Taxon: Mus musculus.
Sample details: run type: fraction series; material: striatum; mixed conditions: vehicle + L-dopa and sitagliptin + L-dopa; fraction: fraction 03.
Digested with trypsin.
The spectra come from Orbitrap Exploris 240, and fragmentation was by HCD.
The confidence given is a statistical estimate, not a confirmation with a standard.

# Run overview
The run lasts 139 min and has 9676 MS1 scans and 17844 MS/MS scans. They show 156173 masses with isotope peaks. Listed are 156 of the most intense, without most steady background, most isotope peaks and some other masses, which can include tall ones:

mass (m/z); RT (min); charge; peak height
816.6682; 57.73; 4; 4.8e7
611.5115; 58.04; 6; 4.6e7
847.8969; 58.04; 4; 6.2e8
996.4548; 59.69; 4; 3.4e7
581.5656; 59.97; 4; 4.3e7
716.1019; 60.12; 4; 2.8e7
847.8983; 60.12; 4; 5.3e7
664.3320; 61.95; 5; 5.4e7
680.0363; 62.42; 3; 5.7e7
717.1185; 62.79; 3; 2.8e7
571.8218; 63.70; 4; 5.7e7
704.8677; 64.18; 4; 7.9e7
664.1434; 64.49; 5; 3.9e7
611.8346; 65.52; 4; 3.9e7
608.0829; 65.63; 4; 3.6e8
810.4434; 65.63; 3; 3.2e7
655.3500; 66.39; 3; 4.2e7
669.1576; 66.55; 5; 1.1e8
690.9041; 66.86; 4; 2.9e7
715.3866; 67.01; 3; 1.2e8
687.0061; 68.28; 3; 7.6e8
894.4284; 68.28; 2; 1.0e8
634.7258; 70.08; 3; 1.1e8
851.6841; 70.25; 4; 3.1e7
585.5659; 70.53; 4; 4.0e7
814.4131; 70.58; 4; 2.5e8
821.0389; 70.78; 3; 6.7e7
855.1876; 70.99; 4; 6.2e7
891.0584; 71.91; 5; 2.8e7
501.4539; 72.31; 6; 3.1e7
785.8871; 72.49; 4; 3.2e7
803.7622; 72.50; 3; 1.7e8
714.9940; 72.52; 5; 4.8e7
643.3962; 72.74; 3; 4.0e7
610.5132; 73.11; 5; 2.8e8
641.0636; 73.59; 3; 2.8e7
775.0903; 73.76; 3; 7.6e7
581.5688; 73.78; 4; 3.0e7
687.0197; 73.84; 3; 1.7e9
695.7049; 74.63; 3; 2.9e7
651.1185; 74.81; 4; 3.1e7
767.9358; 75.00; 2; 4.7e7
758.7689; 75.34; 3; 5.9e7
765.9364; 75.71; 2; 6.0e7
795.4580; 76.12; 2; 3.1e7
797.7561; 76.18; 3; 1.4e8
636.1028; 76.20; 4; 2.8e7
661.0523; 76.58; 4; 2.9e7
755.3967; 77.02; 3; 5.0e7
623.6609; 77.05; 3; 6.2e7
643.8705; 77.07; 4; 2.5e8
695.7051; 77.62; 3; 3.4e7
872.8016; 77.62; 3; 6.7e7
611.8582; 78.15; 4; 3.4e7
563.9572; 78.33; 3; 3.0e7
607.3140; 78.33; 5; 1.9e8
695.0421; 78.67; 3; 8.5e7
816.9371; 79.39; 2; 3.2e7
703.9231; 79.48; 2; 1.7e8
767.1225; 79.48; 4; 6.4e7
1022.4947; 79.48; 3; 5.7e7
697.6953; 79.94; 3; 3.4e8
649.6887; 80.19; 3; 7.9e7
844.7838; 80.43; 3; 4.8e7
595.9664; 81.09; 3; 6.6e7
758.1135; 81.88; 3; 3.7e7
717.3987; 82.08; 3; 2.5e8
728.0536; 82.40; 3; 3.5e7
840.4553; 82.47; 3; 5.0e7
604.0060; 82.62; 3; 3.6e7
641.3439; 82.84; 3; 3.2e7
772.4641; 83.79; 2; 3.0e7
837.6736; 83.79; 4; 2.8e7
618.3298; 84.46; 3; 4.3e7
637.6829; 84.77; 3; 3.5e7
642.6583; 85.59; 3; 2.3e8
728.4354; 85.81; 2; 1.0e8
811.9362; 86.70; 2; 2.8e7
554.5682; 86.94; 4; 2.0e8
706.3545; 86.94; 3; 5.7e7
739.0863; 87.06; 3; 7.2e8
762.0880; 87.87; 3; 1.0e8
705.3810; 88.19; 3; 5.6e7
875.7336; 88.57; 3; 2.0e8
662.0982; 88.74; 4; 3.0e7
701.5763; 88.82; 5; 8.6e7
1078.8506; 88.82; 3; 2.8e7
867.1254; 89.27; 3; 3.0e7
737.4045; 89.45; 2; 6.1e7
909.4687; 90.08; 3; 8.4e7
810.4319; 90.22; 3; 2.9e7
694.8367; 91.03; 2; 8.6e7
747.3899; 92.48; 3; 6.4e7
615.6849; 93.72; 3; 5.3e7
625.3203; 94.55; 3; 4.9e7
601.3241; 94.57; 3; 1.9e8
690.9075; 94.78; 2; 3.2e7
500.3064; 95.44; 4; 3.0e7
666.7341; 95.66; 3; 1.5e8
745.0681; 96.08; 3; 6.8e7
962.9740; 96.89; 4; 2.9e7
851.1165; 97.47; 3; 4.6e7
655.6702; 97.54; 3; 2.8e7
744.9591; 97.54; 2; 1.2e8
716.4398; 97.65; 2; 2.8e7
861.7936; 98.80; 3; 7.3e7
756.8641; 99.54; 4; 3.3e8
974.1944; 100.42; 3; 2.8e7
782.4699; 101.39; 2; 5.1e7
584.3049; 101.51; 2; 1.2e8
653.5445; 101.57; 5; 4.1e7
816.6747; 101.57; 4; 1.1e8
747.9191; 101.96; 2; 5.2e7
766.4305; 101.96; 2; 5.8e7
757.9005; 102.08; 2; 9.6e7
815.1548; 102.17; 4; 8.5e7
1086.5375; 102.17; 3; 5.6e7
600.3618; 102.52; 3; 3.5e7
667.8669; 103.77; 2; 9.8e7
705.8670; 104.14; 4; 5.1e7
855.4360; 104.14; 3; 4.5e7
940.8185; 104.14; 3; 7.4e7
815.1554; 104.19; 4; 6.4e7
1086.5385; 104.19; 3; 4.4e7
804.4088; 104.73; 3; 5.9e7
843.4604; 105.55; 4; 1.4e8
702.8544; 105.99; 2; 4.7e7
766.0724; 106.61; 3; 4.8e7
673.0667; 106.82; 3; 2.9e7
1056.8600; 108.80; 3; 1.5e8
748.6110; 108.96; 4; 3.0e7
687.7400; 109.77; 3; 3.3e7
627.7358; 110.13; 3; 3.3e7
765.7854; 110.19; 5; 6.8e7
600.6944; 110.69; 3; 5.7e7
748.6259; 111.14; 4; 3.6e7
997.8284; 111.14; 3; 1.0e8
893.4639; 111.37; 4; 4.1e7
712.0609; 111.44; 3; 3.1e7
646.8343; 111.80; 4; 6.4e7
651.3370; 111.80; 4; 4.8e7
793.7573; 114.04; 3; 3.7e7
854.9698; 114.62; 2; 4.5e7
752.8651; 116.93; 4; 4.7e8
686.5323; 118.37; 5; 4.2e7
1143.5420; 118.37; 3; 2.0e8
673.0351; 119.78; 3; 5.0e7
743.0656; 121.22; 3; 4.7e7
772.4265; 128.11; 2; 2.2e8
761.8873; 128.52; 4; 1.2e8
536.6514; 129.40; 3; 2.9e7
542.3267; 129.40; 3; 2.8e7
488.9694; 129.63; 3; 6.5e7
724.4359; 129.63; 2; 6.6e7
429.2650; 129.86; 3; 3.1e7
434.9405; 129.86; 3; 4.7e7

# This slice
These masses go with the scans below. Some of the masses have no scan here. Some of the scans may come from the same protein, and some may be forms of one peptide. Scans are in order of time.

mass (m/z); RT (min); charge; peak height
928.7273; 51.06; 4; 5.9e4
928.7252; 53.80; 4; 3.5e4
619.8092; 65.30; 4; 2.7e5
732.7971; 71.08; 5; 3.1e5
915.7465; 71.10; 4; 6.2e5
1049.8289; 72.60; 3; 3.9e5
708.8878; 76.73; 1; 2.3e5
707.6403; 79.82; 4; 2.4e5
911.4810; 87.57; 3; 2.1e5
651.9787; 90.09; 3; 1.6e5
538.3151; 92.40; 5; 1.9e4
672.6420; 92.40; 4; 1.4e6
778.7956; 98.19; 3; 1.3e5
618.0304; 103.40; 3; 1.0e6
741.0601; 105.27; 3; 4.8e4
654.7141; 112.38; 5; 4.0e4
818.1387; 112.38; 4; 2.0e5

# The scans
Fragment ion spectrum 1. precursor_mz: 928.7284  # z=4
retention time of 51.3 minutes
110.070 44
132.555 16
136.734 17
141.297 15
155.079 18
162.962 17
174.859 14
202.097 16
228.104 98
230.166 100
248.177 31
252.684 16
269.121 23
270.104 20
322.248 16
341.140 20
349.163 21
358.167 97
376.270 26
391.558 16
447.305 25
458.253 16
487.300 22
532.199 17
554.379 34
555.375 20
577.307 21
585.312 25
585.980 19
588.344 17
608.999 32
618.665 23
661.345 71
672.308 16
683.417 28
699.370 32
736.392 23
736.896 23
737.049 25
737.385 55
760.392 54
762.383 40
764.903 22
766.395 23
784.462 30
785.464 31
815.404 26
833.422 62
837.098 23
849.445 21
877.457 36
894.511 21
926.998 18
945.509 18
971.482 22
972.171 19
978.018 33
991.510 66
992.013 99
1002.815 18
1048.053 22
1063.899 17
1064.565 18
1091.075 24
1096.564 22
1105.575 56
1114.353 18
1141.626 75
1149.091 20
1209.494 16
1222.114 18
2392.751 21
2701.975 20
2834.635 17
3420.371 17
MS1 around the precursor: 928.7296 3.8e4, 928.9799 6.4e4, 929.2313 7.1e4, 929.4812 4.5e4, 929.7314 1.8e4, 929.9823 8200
Putative peptide: (tmt)-AFEGQAHSGK(tmt)GPAGVELNSM(ox)QPVK(tmt)ETPGNA (0.90)
Peaks accounted for:
| m/z | ion |
|---|---|
| 358.17 | y(4) |
| 945.51 | y(7) |
| 1141.63 | y(9) |
| 577.31 | b(3) |
| 762.38 | b(5) |
| 833.42 | b(6) |
| 736.39 | b(10)^2 |
| 764.90 | b(11)^2 |
| 877.46 | b(14)^2 |
| 585.31 | b(14)^3 |
| 927.00 | b(15)^2 |
| 991.51 | b(16)^2 |
| 661.35 | b(16)^3 |
| 1048.05 | b(17)^2 |
| 737.05 | b(18)^3 |
| 1222.11 | b(20)^2 |
| 341.14 | y(4)-NH3 |
| 971.48 | y(16)-NH3^2 |
| 815.40 | b(6)-H2O |
| 1096.56 | b(18)-NH3^2 |
| 269.12 | int(PGN) |
| 554.38 | int(PVK(tmt)) |
| 588.34 | int(K(tmt)ET) |
| 683.42 | int(PVK(tmt)E) |
| 784.46 | int(PVK(tmt)ET) |
| 110.07 | imm H |
| 230.17 | tag ion |
| 736.90 | b(10)^2 13C |
| 737.39 | b(18)^3 13C |
| 785.46 | int(PVK(tmt)ET) 13C |
| 992.01 | b(16)^2 13C |

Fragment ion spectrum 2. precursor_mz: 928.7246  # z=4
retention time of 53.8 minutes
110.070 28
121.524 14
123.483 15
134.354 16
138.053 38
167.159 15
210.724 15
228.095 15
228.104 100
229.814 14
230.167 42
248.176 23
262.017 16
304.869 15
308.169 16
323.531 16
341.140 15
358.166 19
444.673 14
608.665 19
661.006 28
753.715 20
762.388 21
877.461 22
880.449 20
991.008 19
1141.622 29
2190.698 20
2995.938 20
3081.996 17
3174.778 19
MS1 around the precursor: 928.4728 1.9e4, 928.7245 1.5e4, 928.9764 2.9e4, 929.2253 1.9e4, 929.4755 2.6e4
Same precursor as scan 1, but 2 min later. Recurring here: that scan's b(5), b(14)^2, y(4) and y(9).
Putative peptide: (tmt)-AFEGQAHSGK(tmt)GPAGVELNSM(ox)QPVK(tmt)ETPGNA (0.60)
Peaks accounted for:
| m/z | ion |
|---|---|
| 358.17 | y(4) |
| 1141.62 | y(9) |
| 762.39 | b(5) |
| 877.46 | b(14)^2 |
| 341.14 | y(4)-NH3 |
| 110.07 | imm H |

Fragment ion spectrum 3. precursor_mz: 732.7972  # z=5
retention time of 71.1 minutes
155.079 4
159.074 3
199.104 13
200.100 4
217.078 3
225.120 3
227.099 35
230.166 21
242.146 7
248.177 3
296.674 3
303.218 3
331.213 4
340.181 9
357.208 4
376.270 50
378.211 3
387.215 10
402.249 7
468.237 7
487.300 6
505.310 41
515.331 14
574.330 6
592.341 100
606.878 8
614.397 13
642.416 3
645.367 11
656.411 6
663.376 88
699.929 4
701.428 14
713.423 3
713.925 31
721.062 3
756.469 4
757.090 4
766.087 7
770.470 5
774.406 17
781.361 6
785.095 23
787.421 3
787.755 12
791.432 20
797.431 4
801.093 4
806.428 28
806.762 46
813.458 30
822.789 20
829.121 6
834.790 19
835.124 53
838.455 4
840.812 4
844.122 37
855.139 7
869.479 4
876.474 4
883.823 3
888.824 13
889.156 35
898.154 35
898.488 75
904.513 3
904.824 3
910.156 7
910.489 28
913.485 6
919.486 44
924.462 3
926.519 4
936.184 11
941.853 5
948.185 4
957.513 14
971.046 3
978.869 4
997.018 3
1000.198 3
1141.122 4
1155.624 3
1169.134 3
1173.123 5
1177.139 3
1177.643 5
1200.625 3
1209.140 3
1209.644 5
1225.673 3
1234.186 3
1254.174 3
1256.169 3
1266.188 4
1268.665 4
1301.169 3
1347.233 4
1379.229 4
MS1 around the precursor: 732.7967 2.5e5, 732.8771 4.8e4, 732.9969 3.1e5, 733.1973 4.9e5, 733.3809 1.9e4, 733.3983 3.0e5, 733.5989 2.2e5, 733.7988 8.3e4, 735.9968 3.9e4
Putative peptide: (tmt)-TALVSPGK(tmt)VDLM(ox)TSERAEGIPELQASEK(tmt) (0.99)
Peaks accounted for:
| m/z | ion |
|---|---|
| 376.27 | y(1) |
| 505.31 | y(2) |
| 592.34 | y(3) |
| 296.67 | y(3)^2 |
| 663.38 | y(4) |
| 791.43 | y(5) |
| 904.51 | y(6) |
| 331.21 | b(1) |
| 402.25 | b(2) |
| 515.33 | b(3) |
| 614.40 | b(4) |
| 701.43 | b(5) |
| 606.88 | b(8)^2 |
| 656.41 | b(9)^2 |
| 713.93 | b(10)^2 |
| 770.47 | b(11)^2 |
| 787.42 | b(18)^3 |
| 1209.14 | b(19)^2 |
| 806.43 | b(19)^3 |
| 844.12 | b(20)^3 |
| 876.47 | b(21)^3 |
| 919.49 | b(22)^3 |
| 487.30 | y(2)-H2O |
| 574.33 | y(3)-H2O |
| 645.37 | y(4)-H2O |
| 774.41 | y(5)-NH3 |
| 387.22 | y(5)-H2O^2 |
| 1225.67 | y(9)-H2O |
| 1200.63 | b(19)-NH3^2 |
| 303.22 | a(1) |
| 155.08 | int(PG) |
| 159.07 | int(AS) |
| 199.10 | int(PE-CO) |
| 200.10 | int(QA) |
| 217.08 | int(SE) |
| 227.10 | int(PE) |
| 242.15 | int(LQ) |
| 340.18 | int(IPE) |
| 468.24 | int(PELQ) |
| 230.17 | tag ion |
| 806.76 | b(19)^3 13C |
| 1209.64 | b(19)^2 13C |

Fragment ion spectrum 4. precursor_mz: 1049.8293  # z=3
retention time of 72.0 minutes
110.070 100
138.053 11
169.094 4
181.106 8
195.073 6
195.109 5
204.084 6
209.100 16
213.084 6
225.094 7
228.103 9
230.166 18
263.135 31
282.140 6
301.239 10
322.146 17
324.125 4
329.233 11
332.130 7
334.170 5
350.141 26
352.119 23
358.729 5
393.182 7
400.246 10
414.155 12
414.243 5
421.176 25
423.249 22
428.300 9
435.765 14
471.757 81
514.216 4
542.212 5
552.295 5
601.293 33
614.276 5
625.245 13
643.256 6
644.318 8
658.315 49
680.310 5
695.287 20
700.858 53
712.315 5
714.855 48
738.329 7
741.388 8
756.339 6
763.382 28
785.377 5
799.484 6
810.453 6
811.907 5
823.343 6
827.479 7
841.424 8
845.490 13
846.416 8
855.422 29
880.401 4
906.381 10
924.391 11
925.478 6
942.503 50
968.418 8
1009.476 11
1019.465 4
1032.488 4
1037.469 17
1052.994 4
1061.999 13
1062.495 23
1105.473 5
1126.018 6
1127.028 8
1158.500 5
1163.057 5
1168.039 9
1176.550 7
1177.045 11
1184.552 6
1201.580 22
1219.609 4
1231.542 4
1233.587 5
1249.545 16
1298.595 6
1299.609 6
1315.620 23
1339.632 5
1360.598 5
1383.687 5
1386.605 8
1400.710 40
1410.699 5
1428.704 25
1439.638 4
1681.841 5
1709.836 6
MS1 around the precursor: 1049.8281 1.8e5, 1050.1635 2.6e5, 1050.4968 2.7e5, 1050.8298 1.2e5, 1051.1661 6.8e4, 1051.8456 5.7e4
Putative peptide: (tmt)-VVGGREN(deam)GSDNLPPSPGSGDQTLPDHAPF (0.99)
Peaks accounted for:
| m/z | ion |
|---|---|
| 263.14 | y(2) |
| 334.17 | y(3) |
| 1360.60 | y(27)^2 |
| 329.23 | b(1) |
| 428.30 | b(2) |
| 827.48 | b(6) |
| 414.24 | b(6)^2 |
| 942.50 | b(7) |
| 471.76 | b(7)^2 |
| 1201.58 | b(10) |
| 601.29 | b(10)^2 |
| 1315.62 | b(11) |
| 658.32 | b(11)^2 |
| 1428.70 | b(12) |
| 714.86 | b(12)^2 |
| 763.38 | b(13)^2 |
| 811.91 | b(14)^2 |
| 1709.84 | b(15) |
| 855.42 | b(15)^2 |
| 1062.00 | b(20)^2 |
| 1126.02 | b(21)^2 |
| 1176.55 | b(22)^2 |
| 810.45 | b(6)-NH3 |
| 925.48 | b(7)-NH3 |
| 1184.55 | b(10)-NH3 |
| 1298.60 | b(11)-NH3 |
| 1410.70 | b(12)-H2O |
| 846.42 | b(15)-H2O^2 |
| 1052.99 | b(20)-H2O^2 |
| 1168.04 | b(22)-NH3^2 |
| 301.24 | a(1) |
| 799.48 | a(6) |
| 1400.71 | a(12) |
| 1681.84 | a(15) |
| 169.09 | int(AP) |
| 181.11 | int(HA-CO) |
| 195.11 | int(PP) |
| 209.10 | int(HA) |
| 213.08 | int(PD) |
| 282.14 | int(PPS) |
| 324.13 | int(DHA) |
| 350.14 | int(PDH) |
| 414.16 | int(PGSGD) |
| 421.18 | int(PDHA) |
| 542.21 | int(PGSGDQ) |
| 110.07 | imm H |
| 230.17 | tag ion |
| 1062.50 | b(20)^2 13C |
| 1177.05 | b(22)^2 13C |
| 1299.61 | b(11)-NH3 13C |

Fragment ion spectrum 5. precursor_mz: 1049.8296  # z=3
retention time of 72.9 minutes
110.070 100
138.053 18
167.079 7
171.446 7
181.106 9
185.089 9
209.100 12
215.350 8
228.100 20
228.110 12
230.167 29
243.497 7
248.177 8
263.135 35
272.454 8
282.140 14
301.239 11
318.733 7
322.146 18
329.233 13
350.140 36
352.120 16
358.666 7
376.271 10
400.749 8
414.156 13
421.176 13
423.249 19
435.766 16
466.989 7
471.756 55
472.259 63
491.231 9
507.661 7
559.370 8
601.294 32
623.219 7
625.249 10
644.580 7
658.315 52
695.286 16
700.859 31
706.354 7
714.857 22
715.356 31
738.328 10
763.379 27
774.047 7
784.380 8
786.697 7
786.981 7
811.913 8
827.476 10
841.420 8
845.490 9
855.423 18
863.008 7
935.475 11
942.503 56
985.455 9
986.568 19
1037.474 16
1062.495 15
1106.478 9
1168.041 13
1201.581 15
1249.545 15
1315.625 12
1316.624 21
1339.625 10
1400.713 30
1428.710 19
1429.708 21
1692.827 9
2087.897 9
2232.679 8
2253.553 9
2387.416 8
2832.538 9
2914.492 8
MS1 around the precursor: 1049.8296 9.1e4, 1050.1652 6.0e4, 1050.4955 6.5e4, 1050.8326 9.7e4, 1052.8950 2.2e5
The same precursor as scan 4. The peaks in common include scan 4's b(11), b(11)^2, b(12), b(12)^2, b(13)^2, b(14)^2, b(15)^2 and y(2).
Putative peptide: (tmt)-VVGGREN(deam)GSDNLPPSPGSGDQTLPDHAPF (0.90)
Peaks accounted for:
| m/z | ion |
|---|---|
| 263.14 | y(2) |
| 329.23 | b(1) |
| 827.48 | b(6) |
| 942.50 | b(7) |
| 471.76 | b(7)^2 |
| 1201.58 | b(10) |
| 601.29 | b(10)^2 |
| 1315.63 | b(11) |
| 658.32 | b(11)^2 |
| 1428.71 | b(12) |
| 714.86 | b(12)^2 |
| 763.38 | b(13)^2 |
| 811.91 | b(14)^2 |
| 855.42 | b(15)^2 |
| 1692.83 | b(15)-NH3 |
| 1168.04 | b(22)-NH3^2 |
| 301.24 | a(1) |
| 1400.71 | a(12) |
| 282.14 | int(PPS) |
| 350.14 | int(PDH) |
| 414.16 | int(PGSGD) |
| 421.18 | int(PDHA) |
| 110.07 | imm H |
| 230.17 | tag ion |
| 472.26 | b(7)^2 13C |
| 715.36 | b(12)^2 13C |
| 1429.71 | b(12) 13C |

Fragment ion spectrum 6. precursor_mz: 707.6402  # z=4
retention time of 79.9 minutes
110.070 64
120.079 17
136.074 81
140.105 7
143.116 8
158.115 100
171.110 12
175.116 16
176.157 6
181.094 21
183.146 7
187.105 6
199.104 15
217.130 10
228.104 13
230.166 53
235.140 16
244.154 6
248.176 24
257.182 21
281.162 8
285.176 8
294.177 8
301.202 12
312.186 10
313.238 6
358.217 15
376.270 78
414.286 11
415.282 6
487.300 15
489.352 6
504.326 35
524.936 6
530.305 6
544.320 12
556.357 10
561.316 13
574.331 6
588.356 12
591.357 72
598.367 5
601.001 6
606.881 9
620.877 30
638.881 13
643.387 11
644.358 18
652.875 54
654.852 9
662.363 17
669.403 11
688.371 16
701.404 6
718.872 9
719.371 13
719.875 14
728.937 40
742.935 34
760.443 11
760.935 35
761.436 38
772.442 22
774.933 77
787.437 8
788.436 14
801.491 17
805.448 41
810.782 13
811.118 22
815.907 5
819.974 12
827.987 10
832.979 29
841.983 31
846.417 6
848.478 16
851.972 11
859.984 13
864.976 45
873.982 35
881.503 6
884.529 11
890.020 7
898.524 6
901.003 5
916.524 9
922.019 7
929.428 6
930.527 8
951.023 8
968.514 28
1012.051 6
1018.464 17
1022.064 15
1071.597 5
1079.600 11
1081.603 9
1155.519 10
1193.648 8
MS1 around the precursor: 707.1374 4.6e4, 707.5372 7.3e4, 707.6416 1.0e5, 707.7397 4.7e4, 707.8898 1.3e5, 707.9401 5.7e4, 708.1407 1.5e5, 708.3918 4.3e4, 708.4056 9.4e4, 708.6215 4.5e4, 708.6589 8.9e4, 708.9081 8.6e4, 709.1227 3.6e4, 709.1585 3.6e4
Putative peptide: (tmt)-ALM(ox)TVGK(tmt)EPFPTIYVDSQK(tmt) (0.99)
Peaks accounted for:
| m/z | ion |
|---|---|
| 376.27 | y(1) |
| 504.33 | y(2) |
| 591.36 | y(3) |
| 805.45 | y(5) |
| 968.51 | y(6) |
| 1081.60 | y(7) |
| 301.20 | b(1) |
| 414.29 | b(2) |
| 561.32 | b(3) |
| 662.36 | b(4) |
| 761.44 | b(5) |
| 588.36 | b(7)^2 |
| 652.88 | b(8)^2 |
| 701.40 | b(9)^2 |
| 774.93 | b(10)^2 |
| 873.98 | b(12)^2 |
| 930.53 | b(13)^2 |
| 1012.05 | b(14)^2 |
| 487.30 | y(2)-NH3 |
| 244.15 | y(2)-NH3^2 |
| 574.33 | y(3)-NH3 |
| 688.37 | y(4)-H2O |
| 787.44 | y(5)-H2O |
| 598.37 | b(4)-CH4SO |
| 644.36 | b(4)-H2O |
| 864.98 | b(12)-H2O^2 |
| 922.02 | b(13)-NH3^2 |
| 171.11 | int(PT-CO) |
| 181.09 | int(PT-H2O) |
| 199.10 | int(PT) |
| 294.18 | int(PTI-H2O) |
| 312.19 | int(PTI) |
| 415.28 | int(GK(tmt)) |
| 544.32 | int(GK(tmt)E) |
| 643.39 | int(VGK(tmt)E) |
| 120.08 | imm F |
| 136.07 | imm Y |
| 230.17 | tag ion |

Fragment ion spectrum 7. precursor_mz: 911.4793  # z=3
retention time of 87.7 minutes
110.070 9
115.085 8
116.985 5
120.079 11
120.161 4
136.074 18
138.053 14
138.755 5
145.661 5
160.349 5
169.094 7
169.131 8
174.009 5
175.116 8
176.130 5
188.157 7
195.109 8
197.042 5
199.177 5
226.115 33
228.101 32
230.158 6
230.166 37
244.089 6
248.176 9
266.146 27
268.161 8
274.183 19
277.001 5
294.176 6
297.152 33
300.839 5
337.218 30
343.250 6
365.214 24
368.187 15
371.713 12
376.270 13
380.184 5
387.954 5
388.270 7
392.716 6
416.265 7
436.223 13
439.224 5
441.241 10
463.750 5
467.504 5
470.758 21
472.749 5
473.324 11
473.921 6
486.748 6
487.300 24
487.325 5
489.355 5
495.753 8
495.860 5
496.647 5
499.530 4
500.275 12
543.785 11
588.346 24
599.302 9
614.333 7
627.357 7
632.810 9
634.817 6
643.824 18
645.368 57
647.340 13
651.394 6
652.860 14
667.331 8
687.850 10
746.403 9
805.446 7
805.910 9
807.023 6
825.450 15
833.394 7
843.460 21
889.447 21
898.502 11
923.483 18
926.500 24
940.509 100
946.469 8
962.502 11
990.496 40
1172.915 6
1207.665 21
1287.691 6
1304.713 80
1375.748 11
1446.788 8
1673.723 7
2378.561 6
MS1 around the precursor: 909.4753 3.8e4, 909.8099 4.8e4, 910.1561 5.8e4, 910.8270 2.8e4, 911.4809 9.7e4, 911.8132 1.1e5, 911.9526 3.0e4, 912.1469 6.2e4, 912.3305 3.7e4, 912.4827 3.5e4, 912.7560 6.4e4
Putative peptide: (tmt)-SVATGPM(ox)TPQAAAPPAVPPVFPEVR (0.99)
Peaks accounted for:
| m/z | ion |
|---|---|
| 175.12 | y(1) |
| 274.18 | y(2) |
| 500.28 | y(4) |
| 647.34 | y(5) |
| 746.40 | y(6) |
| 843.46 | y(7) |
| 940.51 | y(8) |
| 470.76 | y(8)^2 |
| 1207.67 | y(11) |
| 1304.71 | y(12) |
| 652.86 | y(12)^2 |
| 1375.75 | y(13) |
| 1446.79 | y(14) |
| 416.27 | b(2) |
| 487.30 | b(3) |
| 588.35 | b(4) |
| 645.37 | b(5) |
| 889.45 | b(7) |
| 990.50 | b(8) |
| 825.45 | y(7)-H2O |
| 923.48 | y(8)-NH3 |
| 1287.69 | y(12)-NH3 |
| 627.36 | b(5)-H2O |
| 926.50 | b(8)-CH4SO |
| 388.27 | a(2) |
| 962.50 | a(8) |
| 169.09 | int(AP) |
| 195.11 | int(PP) |
| 226.12 | int(PQ) |
| 266.15 | int(APP) |
| 268.16 | int(PAV) |
| 294.18 | int(VPP) |
| 297.15 | int(PQA) |
| 365.21 | int(PPAV) |
| 368.19 | int(PQAA) |
| 439.22 | int(PQAAA) |
| 441.24 | int(PPVF) |
| 667.33 | int(PPVFPE) |
| 120.08 | imm F |
| 230.17 | tag ion |

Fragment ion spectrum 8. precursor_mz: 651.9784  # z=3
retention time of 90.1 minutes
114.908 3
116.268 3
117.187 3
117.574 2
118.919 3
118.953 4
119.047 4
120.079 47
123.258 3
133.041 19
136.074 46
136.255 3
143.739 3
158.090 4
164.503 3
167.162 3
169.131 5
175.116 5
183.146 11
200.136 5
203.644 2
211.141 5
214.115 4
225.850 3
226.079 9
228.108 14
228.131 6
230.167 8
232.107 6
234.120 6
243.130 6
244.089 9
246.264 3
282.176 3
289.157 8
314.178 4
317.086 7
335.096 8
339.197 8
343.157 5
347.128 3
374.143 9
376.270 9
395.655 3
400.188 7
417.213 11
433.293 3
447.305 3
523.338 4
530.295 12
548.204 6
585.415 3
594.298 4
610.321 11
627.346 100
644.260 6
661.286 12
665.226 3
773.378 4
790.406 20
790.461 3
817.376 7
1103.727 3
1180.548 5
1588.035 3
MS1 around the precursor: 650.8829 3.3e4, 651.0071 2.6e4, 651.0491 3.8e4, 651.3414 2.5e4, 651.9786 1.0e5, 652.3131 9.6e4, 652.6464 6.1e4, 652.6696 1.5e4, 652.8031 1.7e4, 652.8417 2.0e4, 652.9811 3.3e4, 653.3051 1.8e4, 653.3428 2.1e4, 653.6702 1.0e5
Putative peptide: SSC(cam)VNILENFYPLQGGR (0.99)
Peaks accounted for:
| m/z | ion |
|---|---|
| 175.12 | y(1) |
| 289.16 | y(3) |
| 417.21 | y(4) |
| 530.30 | y(5) |
| 627.35 | y(6) |
| 314.18 | y(6)^2 |
| 790.41 | y(7) |
| 1180.55 | y(10) |
| 335.10 | b(3) |
| 548.20 | b(5) |
| 661.29 | b(6) |
| 158.09 | y(1)-NH3 |
| 400.19 | y(4)-NH3 |
| 610.32 | y(6)-NH3 |
| 773.38 | y(7)-NH3 |
| 317.09 | b(3)-H2O |
| 644.26 | b(6)-NH3 |
| 183.15 | int(PL-CO) |
| 200.14 | int(NI-CO) |
| 211.14 | int(PL) |
| 214.12 | int(VN) |
| 226.08 | int(EN-H2O) |
| 228.13 | int(NI) |
| 243.13 | int(LE) |
| 244.09 | int(EN) |
| 339.20 | int(PLQ) |
| 374.14 | int(C(cam)VN) |
| 120.08 | imm F |
| 133.04 | imm C(cam) |
| 136.07 | imm Y |

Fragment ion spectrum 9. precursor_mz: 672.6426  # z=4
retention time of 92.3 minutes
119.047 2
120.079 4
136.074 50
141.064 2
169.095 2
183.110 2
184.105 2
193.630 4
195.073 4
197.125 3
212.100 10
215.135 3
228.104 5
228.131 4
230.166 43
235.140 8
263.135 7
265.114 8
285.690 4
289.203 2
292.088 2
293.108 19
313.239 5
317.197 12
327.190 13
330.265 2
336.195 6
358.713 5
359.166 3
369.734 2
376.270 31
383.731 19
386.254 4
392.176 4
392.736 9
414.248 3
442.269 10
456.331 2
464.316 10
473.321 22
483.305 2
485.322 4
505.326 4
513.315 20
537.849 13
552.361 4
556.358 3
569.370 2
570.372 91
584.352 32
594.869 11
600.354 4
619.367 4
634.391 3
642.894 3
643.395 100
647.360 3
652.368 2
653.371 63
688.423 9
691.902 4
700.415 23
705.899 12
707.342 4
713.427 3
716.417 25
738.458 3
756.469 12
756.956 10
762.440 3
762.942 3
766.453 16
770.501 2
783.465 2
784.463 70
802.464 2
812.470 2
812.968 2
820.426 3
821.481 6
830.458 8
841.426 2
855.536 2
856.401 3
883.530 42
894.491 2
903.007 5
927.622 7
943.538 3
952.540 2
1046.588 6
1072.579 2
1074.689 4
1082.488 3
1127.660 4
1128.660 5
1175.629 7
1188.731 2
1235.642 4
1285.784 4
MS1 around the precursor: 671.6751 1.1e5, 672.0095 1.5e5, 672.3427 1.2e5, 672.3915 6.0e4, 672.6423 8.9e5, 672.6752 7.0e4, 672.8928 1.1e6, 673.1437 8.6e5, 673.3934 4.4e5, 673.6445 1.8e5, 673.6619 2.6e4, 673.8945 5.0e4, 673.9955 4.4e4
Putative peptide: (tmt)-SPVASIVYELNPNFK(tmt)PPK(tmt) (0.99)
Peaks accounted for:
| m/z | ion |
|---|---|
| 376.27 | y(1) |
| 473.32 | y(2) |
| 570.37 | y(3) |
| 285.69 | y(3)^2 |
| 927.62 | y(4) |
| 464.32 | y(4)^2 |
| 1074.69 | y(5) |
| 537.85 | y(5)^2 |
| 1188.73 | y(6) |
| 594.87 | y(6)^2 |
| 1285.78 | y(7) |
| 643.40 | y(7)^2 |
| 700.42 | y(8)^2 |
| 756.96 | y(9)^2 |
| 821.48 | y(10)^2 |
| 903.01 | y(11)^2 |
| 952.54 | y(12)^2 |
| 317.20 | b(1) |
| 414.25 | b(2) |
| 513.32 | b(3) |
| 584.35 | b(4) |
| 784.46 | b(6) |
| 883.53 | b(7) |
| 1046.59 | b(8) |
| 1175.63 | b(9) |
| 552.36 | y(3)-H2O |
| 691.90 | y(8)-NH3^2 |
| 812.47 | y(10)-H2O^2 |
| 812.97 | y(10)-NH3^2 |
| 894.49 | y(11)-NH3^2 |
| 943.54 | y(12)-H2O^2 |
| 653.37 | b(5)-H2O |
| 766.45 | b(6)-H2O |
| 289.20 | a(1) |
| 386.25 | a(2) |
| 485.32 | a(3) |
| 556.36 | a(4) |
| 756.47 | a(6) |
| 855.54 | a(7) |
| 184.11 | int(NP-CO) |
| 197.13 | int(PV) |
| 212.10 | int(NP) |
| 228.13 | int(LN) |
| 235.14 | int(VY-CO) |
| 263.14 | int(VY) |
| 265.11 | int(YE-CO) |
| 293.11 | int(YE) |
| 359.17 | int(PNF) |
| 392.18 | int(VYE) |
| 505.33 | int(FK(tmt)) |
| 619.37 | int(NFK(tmt)) |
| 716.42 | int(PNFK(tmt)) |
| 120.08 | imm F |
| 136.07 | imm Y |
| 230.17 | tag ion |

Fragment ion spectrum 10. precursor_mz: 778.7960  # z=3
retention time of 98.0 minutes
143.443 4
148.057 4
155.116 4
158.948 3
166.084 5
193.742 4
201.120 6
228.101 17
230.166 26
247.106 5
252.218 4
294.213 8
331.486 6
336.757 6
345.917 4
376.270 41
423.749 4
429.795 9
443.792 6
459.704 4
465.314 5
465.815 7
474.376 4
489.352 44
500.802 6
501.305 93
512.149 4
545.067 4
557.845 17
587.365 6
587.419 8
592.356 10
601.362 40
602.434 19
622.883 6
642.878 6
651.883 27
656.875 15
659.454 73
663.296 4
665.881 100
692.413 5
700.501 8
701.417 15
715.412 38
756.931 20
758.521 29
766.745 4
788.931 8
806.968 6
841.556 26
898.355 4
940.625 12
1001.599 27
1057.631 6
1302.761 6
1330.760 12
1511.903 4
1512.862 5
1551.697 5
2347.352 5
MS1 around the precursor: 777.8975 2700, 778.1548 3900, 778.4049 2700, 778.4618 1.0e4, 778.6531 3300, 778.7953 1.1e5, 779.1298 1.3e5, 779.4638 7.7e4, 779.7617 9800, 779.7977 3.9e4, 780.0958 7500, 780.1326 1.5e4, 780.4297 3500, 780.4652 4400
Putative peptide: (tmt)-K(tmt)LWDISEVM(ox)VGILK(tmt) (0.99)
Peaks accounted for:
| m/z | ion |
|---|---|
| 376.27 | y(1) |
| 489.35 | y(2) |
| 602.43 | y(3) |
| 659.45 | y(4) |
| 758.52 | y(5) |
| 587.42 | b(1) |
| 294.21 | b(1)^2 |
| 700.50 | b(2) |
| 443.79 | b(3)^2 |
| 1001.60 | b(4) |
| 501.31 | b(4)^2 |
| 557.85 | b(5)^2 |
| 601.36 | b(6)^2 |
| 1330.76 | b(7) |
| 665.88 | b(7)^2 |
| 715.41 | b(8)^2 |
| 788.93 | b(9)^2 |
| 841.56 | y(6)-CH4SO |
| 940.63 | y(7)-CH4SO |
| 592.36 | b(6)-H2O^2 |
| 656.88 | b(7)-H2O^2 |
| 1512.86 | b(9)-CH4SO |
| 1302.76 | a(7) |
| 201.12 | int(IS) |
| 247.11 | int(VM(ox)) |
| 230.17 | tag ion |

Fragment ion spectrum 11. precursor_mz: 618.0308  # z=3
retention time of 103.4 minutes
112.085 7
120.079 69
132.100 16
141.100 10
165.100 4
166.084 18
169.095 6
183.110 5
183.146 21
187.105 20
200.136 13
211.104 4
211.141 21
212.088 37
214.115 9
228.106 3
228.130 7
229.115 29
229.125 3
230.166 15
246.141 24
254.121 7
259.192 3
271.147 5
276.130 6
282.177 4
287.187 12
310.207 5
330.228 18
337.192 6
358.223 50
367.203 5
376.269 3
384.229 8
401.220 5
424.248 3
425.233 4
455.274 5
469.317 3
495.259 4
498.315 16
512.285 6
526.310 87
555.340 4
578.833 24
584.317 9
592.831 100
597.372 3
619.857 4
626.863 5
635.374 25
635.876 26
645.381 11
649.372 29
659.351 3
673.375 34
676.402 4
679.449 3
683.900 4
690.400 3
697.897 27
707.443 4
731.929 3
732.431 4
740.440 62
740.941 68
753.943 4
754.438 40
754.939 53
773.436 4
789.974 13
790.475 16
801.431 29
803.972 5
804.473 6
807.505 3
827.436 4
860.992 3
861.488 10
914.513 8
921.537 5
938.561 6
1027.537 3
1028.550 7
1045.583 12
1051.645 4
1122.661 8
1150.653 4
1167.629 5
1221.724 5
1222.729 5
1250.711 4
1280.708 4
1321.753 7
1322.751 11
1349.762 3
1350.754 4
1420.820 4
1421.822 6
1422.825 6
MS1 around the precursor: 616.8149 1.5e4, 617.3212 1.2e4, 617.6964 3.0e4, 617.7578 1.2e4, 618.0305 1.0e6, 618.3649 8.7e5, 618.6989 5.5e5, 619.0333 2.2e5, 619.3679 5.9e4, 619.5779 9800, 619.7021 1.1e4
Putative peptide: (tmt)-GAPAFQLNRIPLVNL (0.99)
Peaks accounted for:
| m/z | ion |
|---|---|
| 132.10 | y(1) |
| 246.14 | y(2) |
| 555.34 | y(5) |
| 938.56 | y(8) |
| 1051.65 | y(9) |
| 287.19 | b(1) |
| 358.22 | b(2) |
| 455.27 | b(3) |
| 526.31 | b(4) |
| 673.38 | b(5) |
| 801.43 | b(6) |
| 914.51 | b(7) |
| 1028.55 | b(8) |
| 592.83 | b(9)^2 |
| 649.37 | b(10)^2 |
| 697.90 | b(11)^2 |
| 754.44 | b(12)^2 |
| 803.97 | b(13)^2 |
| 860.99 | b(14)^2 |
| 228.13 | y(2)-H2O |
| 229.12 | y(2)-NH3 |
| 921.54 | y(8)-NH3 |
| 1167.63 | b(9)-NH3 |
| 584.32 | b(9)-NH3^2 |
| 1280.71 | b(10)-NH3 |
| 259.19 | a(1) |
| 330.23 | a(2) |
| 498.32 | a(4) |
| 645.38 | a(5) |
| 773.44 | a(6) |
| 141.10 | int(AP-CO) |
| 169.10 | int(AP) |
| 183.15 | int(IP-CO) |
| 211.14 | int(IP) |
| 214.12 | int(VN) |
| 271.15 | int(NR) |
| 276.13 | int(FQ) |
| 310.21 | int(PLV) |
| 384.23 | int(LNR) |
| 424.25 | int(PLVN) |
| 512.29 | int(QLNR) |
| 112.09 | imm R-NH3 |
| 120.08 | imm F |
| 230.17 | tag ion |
| 754.94 | b(12)^2 13C |
| 804.47 | b(13)^2 13C |

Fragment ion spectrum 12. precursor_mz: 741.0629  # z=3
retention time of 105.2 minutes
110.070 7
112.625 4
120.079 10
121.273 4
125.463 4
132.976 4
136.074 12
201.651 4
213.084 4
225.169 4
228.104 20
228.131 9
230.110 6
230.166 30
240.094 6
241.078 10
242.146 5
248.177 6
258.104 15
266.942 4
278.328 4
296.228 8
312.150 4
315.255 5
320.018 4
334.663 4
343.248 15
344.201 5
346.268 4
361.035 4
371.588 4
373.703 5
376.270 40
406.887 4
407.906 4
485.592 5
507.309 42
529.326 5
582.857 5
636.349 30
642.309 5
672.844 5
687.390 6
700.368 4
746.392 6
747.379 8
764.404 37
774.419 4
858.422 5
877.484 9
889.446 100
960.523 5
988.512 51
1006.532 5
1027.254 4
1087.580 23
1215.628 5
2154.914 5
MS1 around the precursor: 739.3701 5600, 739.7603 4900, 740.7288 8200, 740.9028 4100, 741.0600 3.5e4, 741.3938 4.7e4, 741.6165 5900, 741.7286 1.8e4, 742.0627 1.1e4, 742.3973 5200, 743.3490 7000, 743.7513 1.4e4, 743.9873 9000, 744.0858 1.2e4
Putative peptide: (tmt)-LWGTSDVVQEIQEMK(tmt) (0.99)
Peaks accounted for:
| m/z | ion |
|---|---|
| 376.27 | y(1) |
| 507.31 | y(2) |
| 636.35 | y(3) |
| 764.40 | y(4) |
| 877.48 | y(5) |
| 1006.53 | y(6) |
| 343.25 | b(1) |
| 529.33 | b(2) |
| 687.39 | b(4) |
| 774.42 | b(5) |
| 889.45 | b(6) |
| 988.51 | b(7) |
| 1087.58 | b(8) |
| 1215.63 | b(9) |
| 746.39 | y(4)-H2O |
| 747.38 | y(4)-NH3 |
| 373.70 | y(4)-H2O^2 |
| 315.26 | a(1) |
| 960.52 | a(7) |
| 228.13 | int(VQ) |
| 230.11 | int(QE-CO) |
| 240.09 | int(QE-H2O) |
| 242.15 | int(IQ) |
| 258.10 | int(QE) |
| 230.17 | tag ion |

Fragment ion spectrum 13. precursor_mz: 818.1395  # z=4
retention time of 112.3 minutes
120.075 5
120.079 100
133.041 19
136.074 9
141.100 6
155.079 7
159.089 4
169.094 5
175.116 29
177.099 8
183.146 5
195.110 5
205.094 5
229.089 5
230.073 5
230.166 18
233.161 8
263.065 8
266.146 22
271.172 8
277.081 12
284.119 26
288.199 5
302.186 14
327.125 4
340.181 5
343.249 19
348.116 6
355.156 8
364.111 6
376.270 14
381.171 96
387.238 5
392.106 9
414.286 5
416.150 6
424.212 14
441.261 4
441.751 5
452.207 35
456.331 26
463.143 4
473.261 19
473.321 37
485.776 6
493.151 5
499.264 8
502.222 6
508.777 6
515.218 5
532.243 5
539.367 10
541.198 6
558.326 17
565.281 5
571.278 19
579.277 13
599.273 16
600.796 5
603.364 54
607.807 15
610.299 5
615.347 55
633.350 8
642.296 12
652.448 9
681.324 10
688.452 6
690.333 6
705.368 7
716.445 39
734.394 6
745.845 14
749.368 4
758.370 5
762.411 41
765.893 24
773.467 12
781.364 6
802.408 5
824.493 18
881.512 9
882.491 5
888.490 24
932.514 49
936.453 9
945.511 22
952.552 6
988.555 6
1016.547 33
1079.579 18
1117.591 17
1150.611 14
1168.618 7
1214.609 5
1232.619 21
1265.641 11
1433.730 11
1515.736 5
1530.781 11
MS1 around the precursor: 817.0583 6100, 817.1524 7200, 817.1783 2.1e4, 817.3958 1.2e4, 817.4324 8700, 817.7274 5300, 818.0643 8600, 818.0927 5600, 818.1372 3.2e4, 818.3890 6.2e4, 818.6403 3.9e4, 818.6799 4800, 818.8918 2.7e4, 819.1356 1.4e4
Putative peptide: (tmt)-IIM(ox)IGDGATDM(ox)EAC(cam)PPADAFIGFGGNVIR (0.99)
Peaks accounted for:
| m/z | ion |
|---|---|
| 175.12 | y(1) |
| 288.20 | y(2) |
| 558.33 | y(5) |
| 615.35 | y(6) |
| 762.41 | y(7) |
| 932.51 | y(9) |
| 1079.58 | y(10) |
| 1150.61 | y(11) |
| 1265.64 | y(12) |
| 1433.73 | y(14) |
| 1530.78 | y(15) |
| 765.89 | y(15)^2 |
| 343.25 | b(1) |
| 456.33 | b(2) |
| 603.36 | b(3) |
| 716.45 | b(4) |
| 773.47 | b(5) |
| 888.49 | b(6) |
| 945.51 | b(7) |
| 1016.55 | b(8) |
| 1117.59 | b(9) |
| 1232.62 | b(10) |
| 271.17 | y(2)-NH3 |
| 802.41 | y(8)-NH3 |
| 539.37 | b(3)-CH4SO |
| 652.45 | b(4)-CH4SO |
| 824.49 | b(6)-CH4SO |
| 881.51 | b(7)-CH4SO |
| 952.55 | b(8)-CH4SO |
| 1168.62 | b(10)-CH4SO |
| 1214.61 | b(10)-H2O |
| 1515.74 | b(13)-CH4SO |
| 688.45 | a(4) |
| 988.56 | a(8) |
| 141.10 | int(PA-CO) |
| 169.09 | int(PA) |
| 177.10 | int(GF-CO) |
| 195.11 | int(PP) |
| 205.09 | int(GF) |
| 229.09 | int(GGN) |
| 230.07 | int(GDG) |
| 263.07 | int(DM(ox)) |
| 266.15 | int(PPA) |
| 277.08 | int(M(ox)E) |
| 284.12 | int(PAD) |
| 348.12 | int(M(ox)EA) |
| 355.16 | int(PADA) |
| 364.11 | int(TDM(ox)) |
| 381.17 | int(PPAD) |
| 392.11 | int(DM(ox)E) |
| 452.21 | int(PPADA) |
| 463.14 | int(DM(ox)EA) |
| 493.15 | int(TDM(ox)E) |
| 502.22 | int(PADAF) |
| 599.27 | int(PPADAF) |
| 120.08 | imm F |
| 133.04 | imm C(cam) |
| 230.17 | tag ion |

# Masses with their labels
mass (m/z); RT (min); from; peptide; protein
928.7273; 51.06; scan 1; (tmt)-AFEGQAHSGK(tmt)GPAGVELNSM(ox)QPVK(tmt)ETPGNA; Slc2a3
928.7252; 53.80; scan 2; (tmt)-AFEGQAHSGK(tmt)GPAGVELNSM(ox)QPVK(tmt)ETPGNA (uncertain); Slc2a3, if the peptide is right
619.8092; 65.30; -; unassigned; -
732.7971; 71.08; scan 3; (tmt)-TALVSPGK(tmt)VDLM(ox)TSERAEGIPELQASEK(tmt); Gprin1
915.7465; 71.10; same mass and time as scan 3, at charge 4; (tmt)-TALVSPGK(tmt)VDLM(ox)TSERAEGIPELQASEK(tmt); Gprin1
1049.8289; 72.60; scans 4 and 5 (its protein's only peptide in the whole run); (tmt)-VVGGREN(deam)GSDNLPPSPGSGDQTLPDHAPF; Tpd52l2 (rests on one peptide)
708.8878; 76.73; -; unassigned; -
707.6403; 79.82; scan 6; (tmt)-ALM(ox)TVGK(tmt)EPFPTIYVDSQK(tmt); Nars1
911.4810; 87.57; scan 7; (tmt)-SVATGPM(ox)TPQAAAPPAVPPVFPEVR; Gprin1
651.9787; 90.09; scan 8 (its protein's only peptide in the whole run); SSC(cam)VNILENFYPLQGGR; Abcb9 (rests on one peptide)
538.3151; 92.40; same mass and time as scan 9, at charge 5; (tmt)-SPVASIVYELNPNFK(tmt)PPK(tmt); Nars1
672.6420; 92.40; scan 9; (tmt)-SPVASIVYELNPNFK(tmt)PPK(tmt); Nars1
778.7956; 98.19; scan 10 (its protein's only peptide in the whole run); (tmt)-K(tmt)LWDISEVM(ox)VGILK(tmt); Rdh14 (rests on one peptide)
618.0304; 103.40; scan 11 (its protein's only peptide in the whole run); (tmt)-GAPAFQLNRIPLVNL; Pianp (rests on one peptide)
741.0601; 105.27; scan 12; (tmt)-LWGTSDVVQEIQEMK(tmt); Slc2a3
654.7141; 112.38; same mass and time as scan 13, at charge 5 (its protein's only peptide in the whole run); (tmt)-IIM(ox)IGDGATDM(ox)EAC(cam)PPADAFIGFGGNVIR; Psph (rests on one peptide)
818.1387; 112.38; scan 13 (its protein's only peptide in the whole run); (tmt)-IIM(ox)IGDGATDM(ox)EAC(cam)PPADAFIGFGGNVIR; Psph (rests on one peptide)

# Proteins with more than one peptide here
- Scans 1 and 12: 2 peptides of Solute carrier family 2, facilitated glucose transporter member 3 (Slc2a3, P32037). These scans cover residues 229-243 and 464-493 of its 493 residues. Scan 2 may belong here too.
- Scans 3 and 7: 2 peptides of G protein-regulated inducer of neurite outgrowth 1 (Gprin1, Q3UNH4). These scans cover residues 515-542 and 788-812 of its 932 residues.
- Scans 6 and 9: 2 peptides of Asparagine--tRNA ligase, cytoplasmic (Nars1, Q8BP47). These scans cover residues 43-61 and 379-396 of its 559 residues.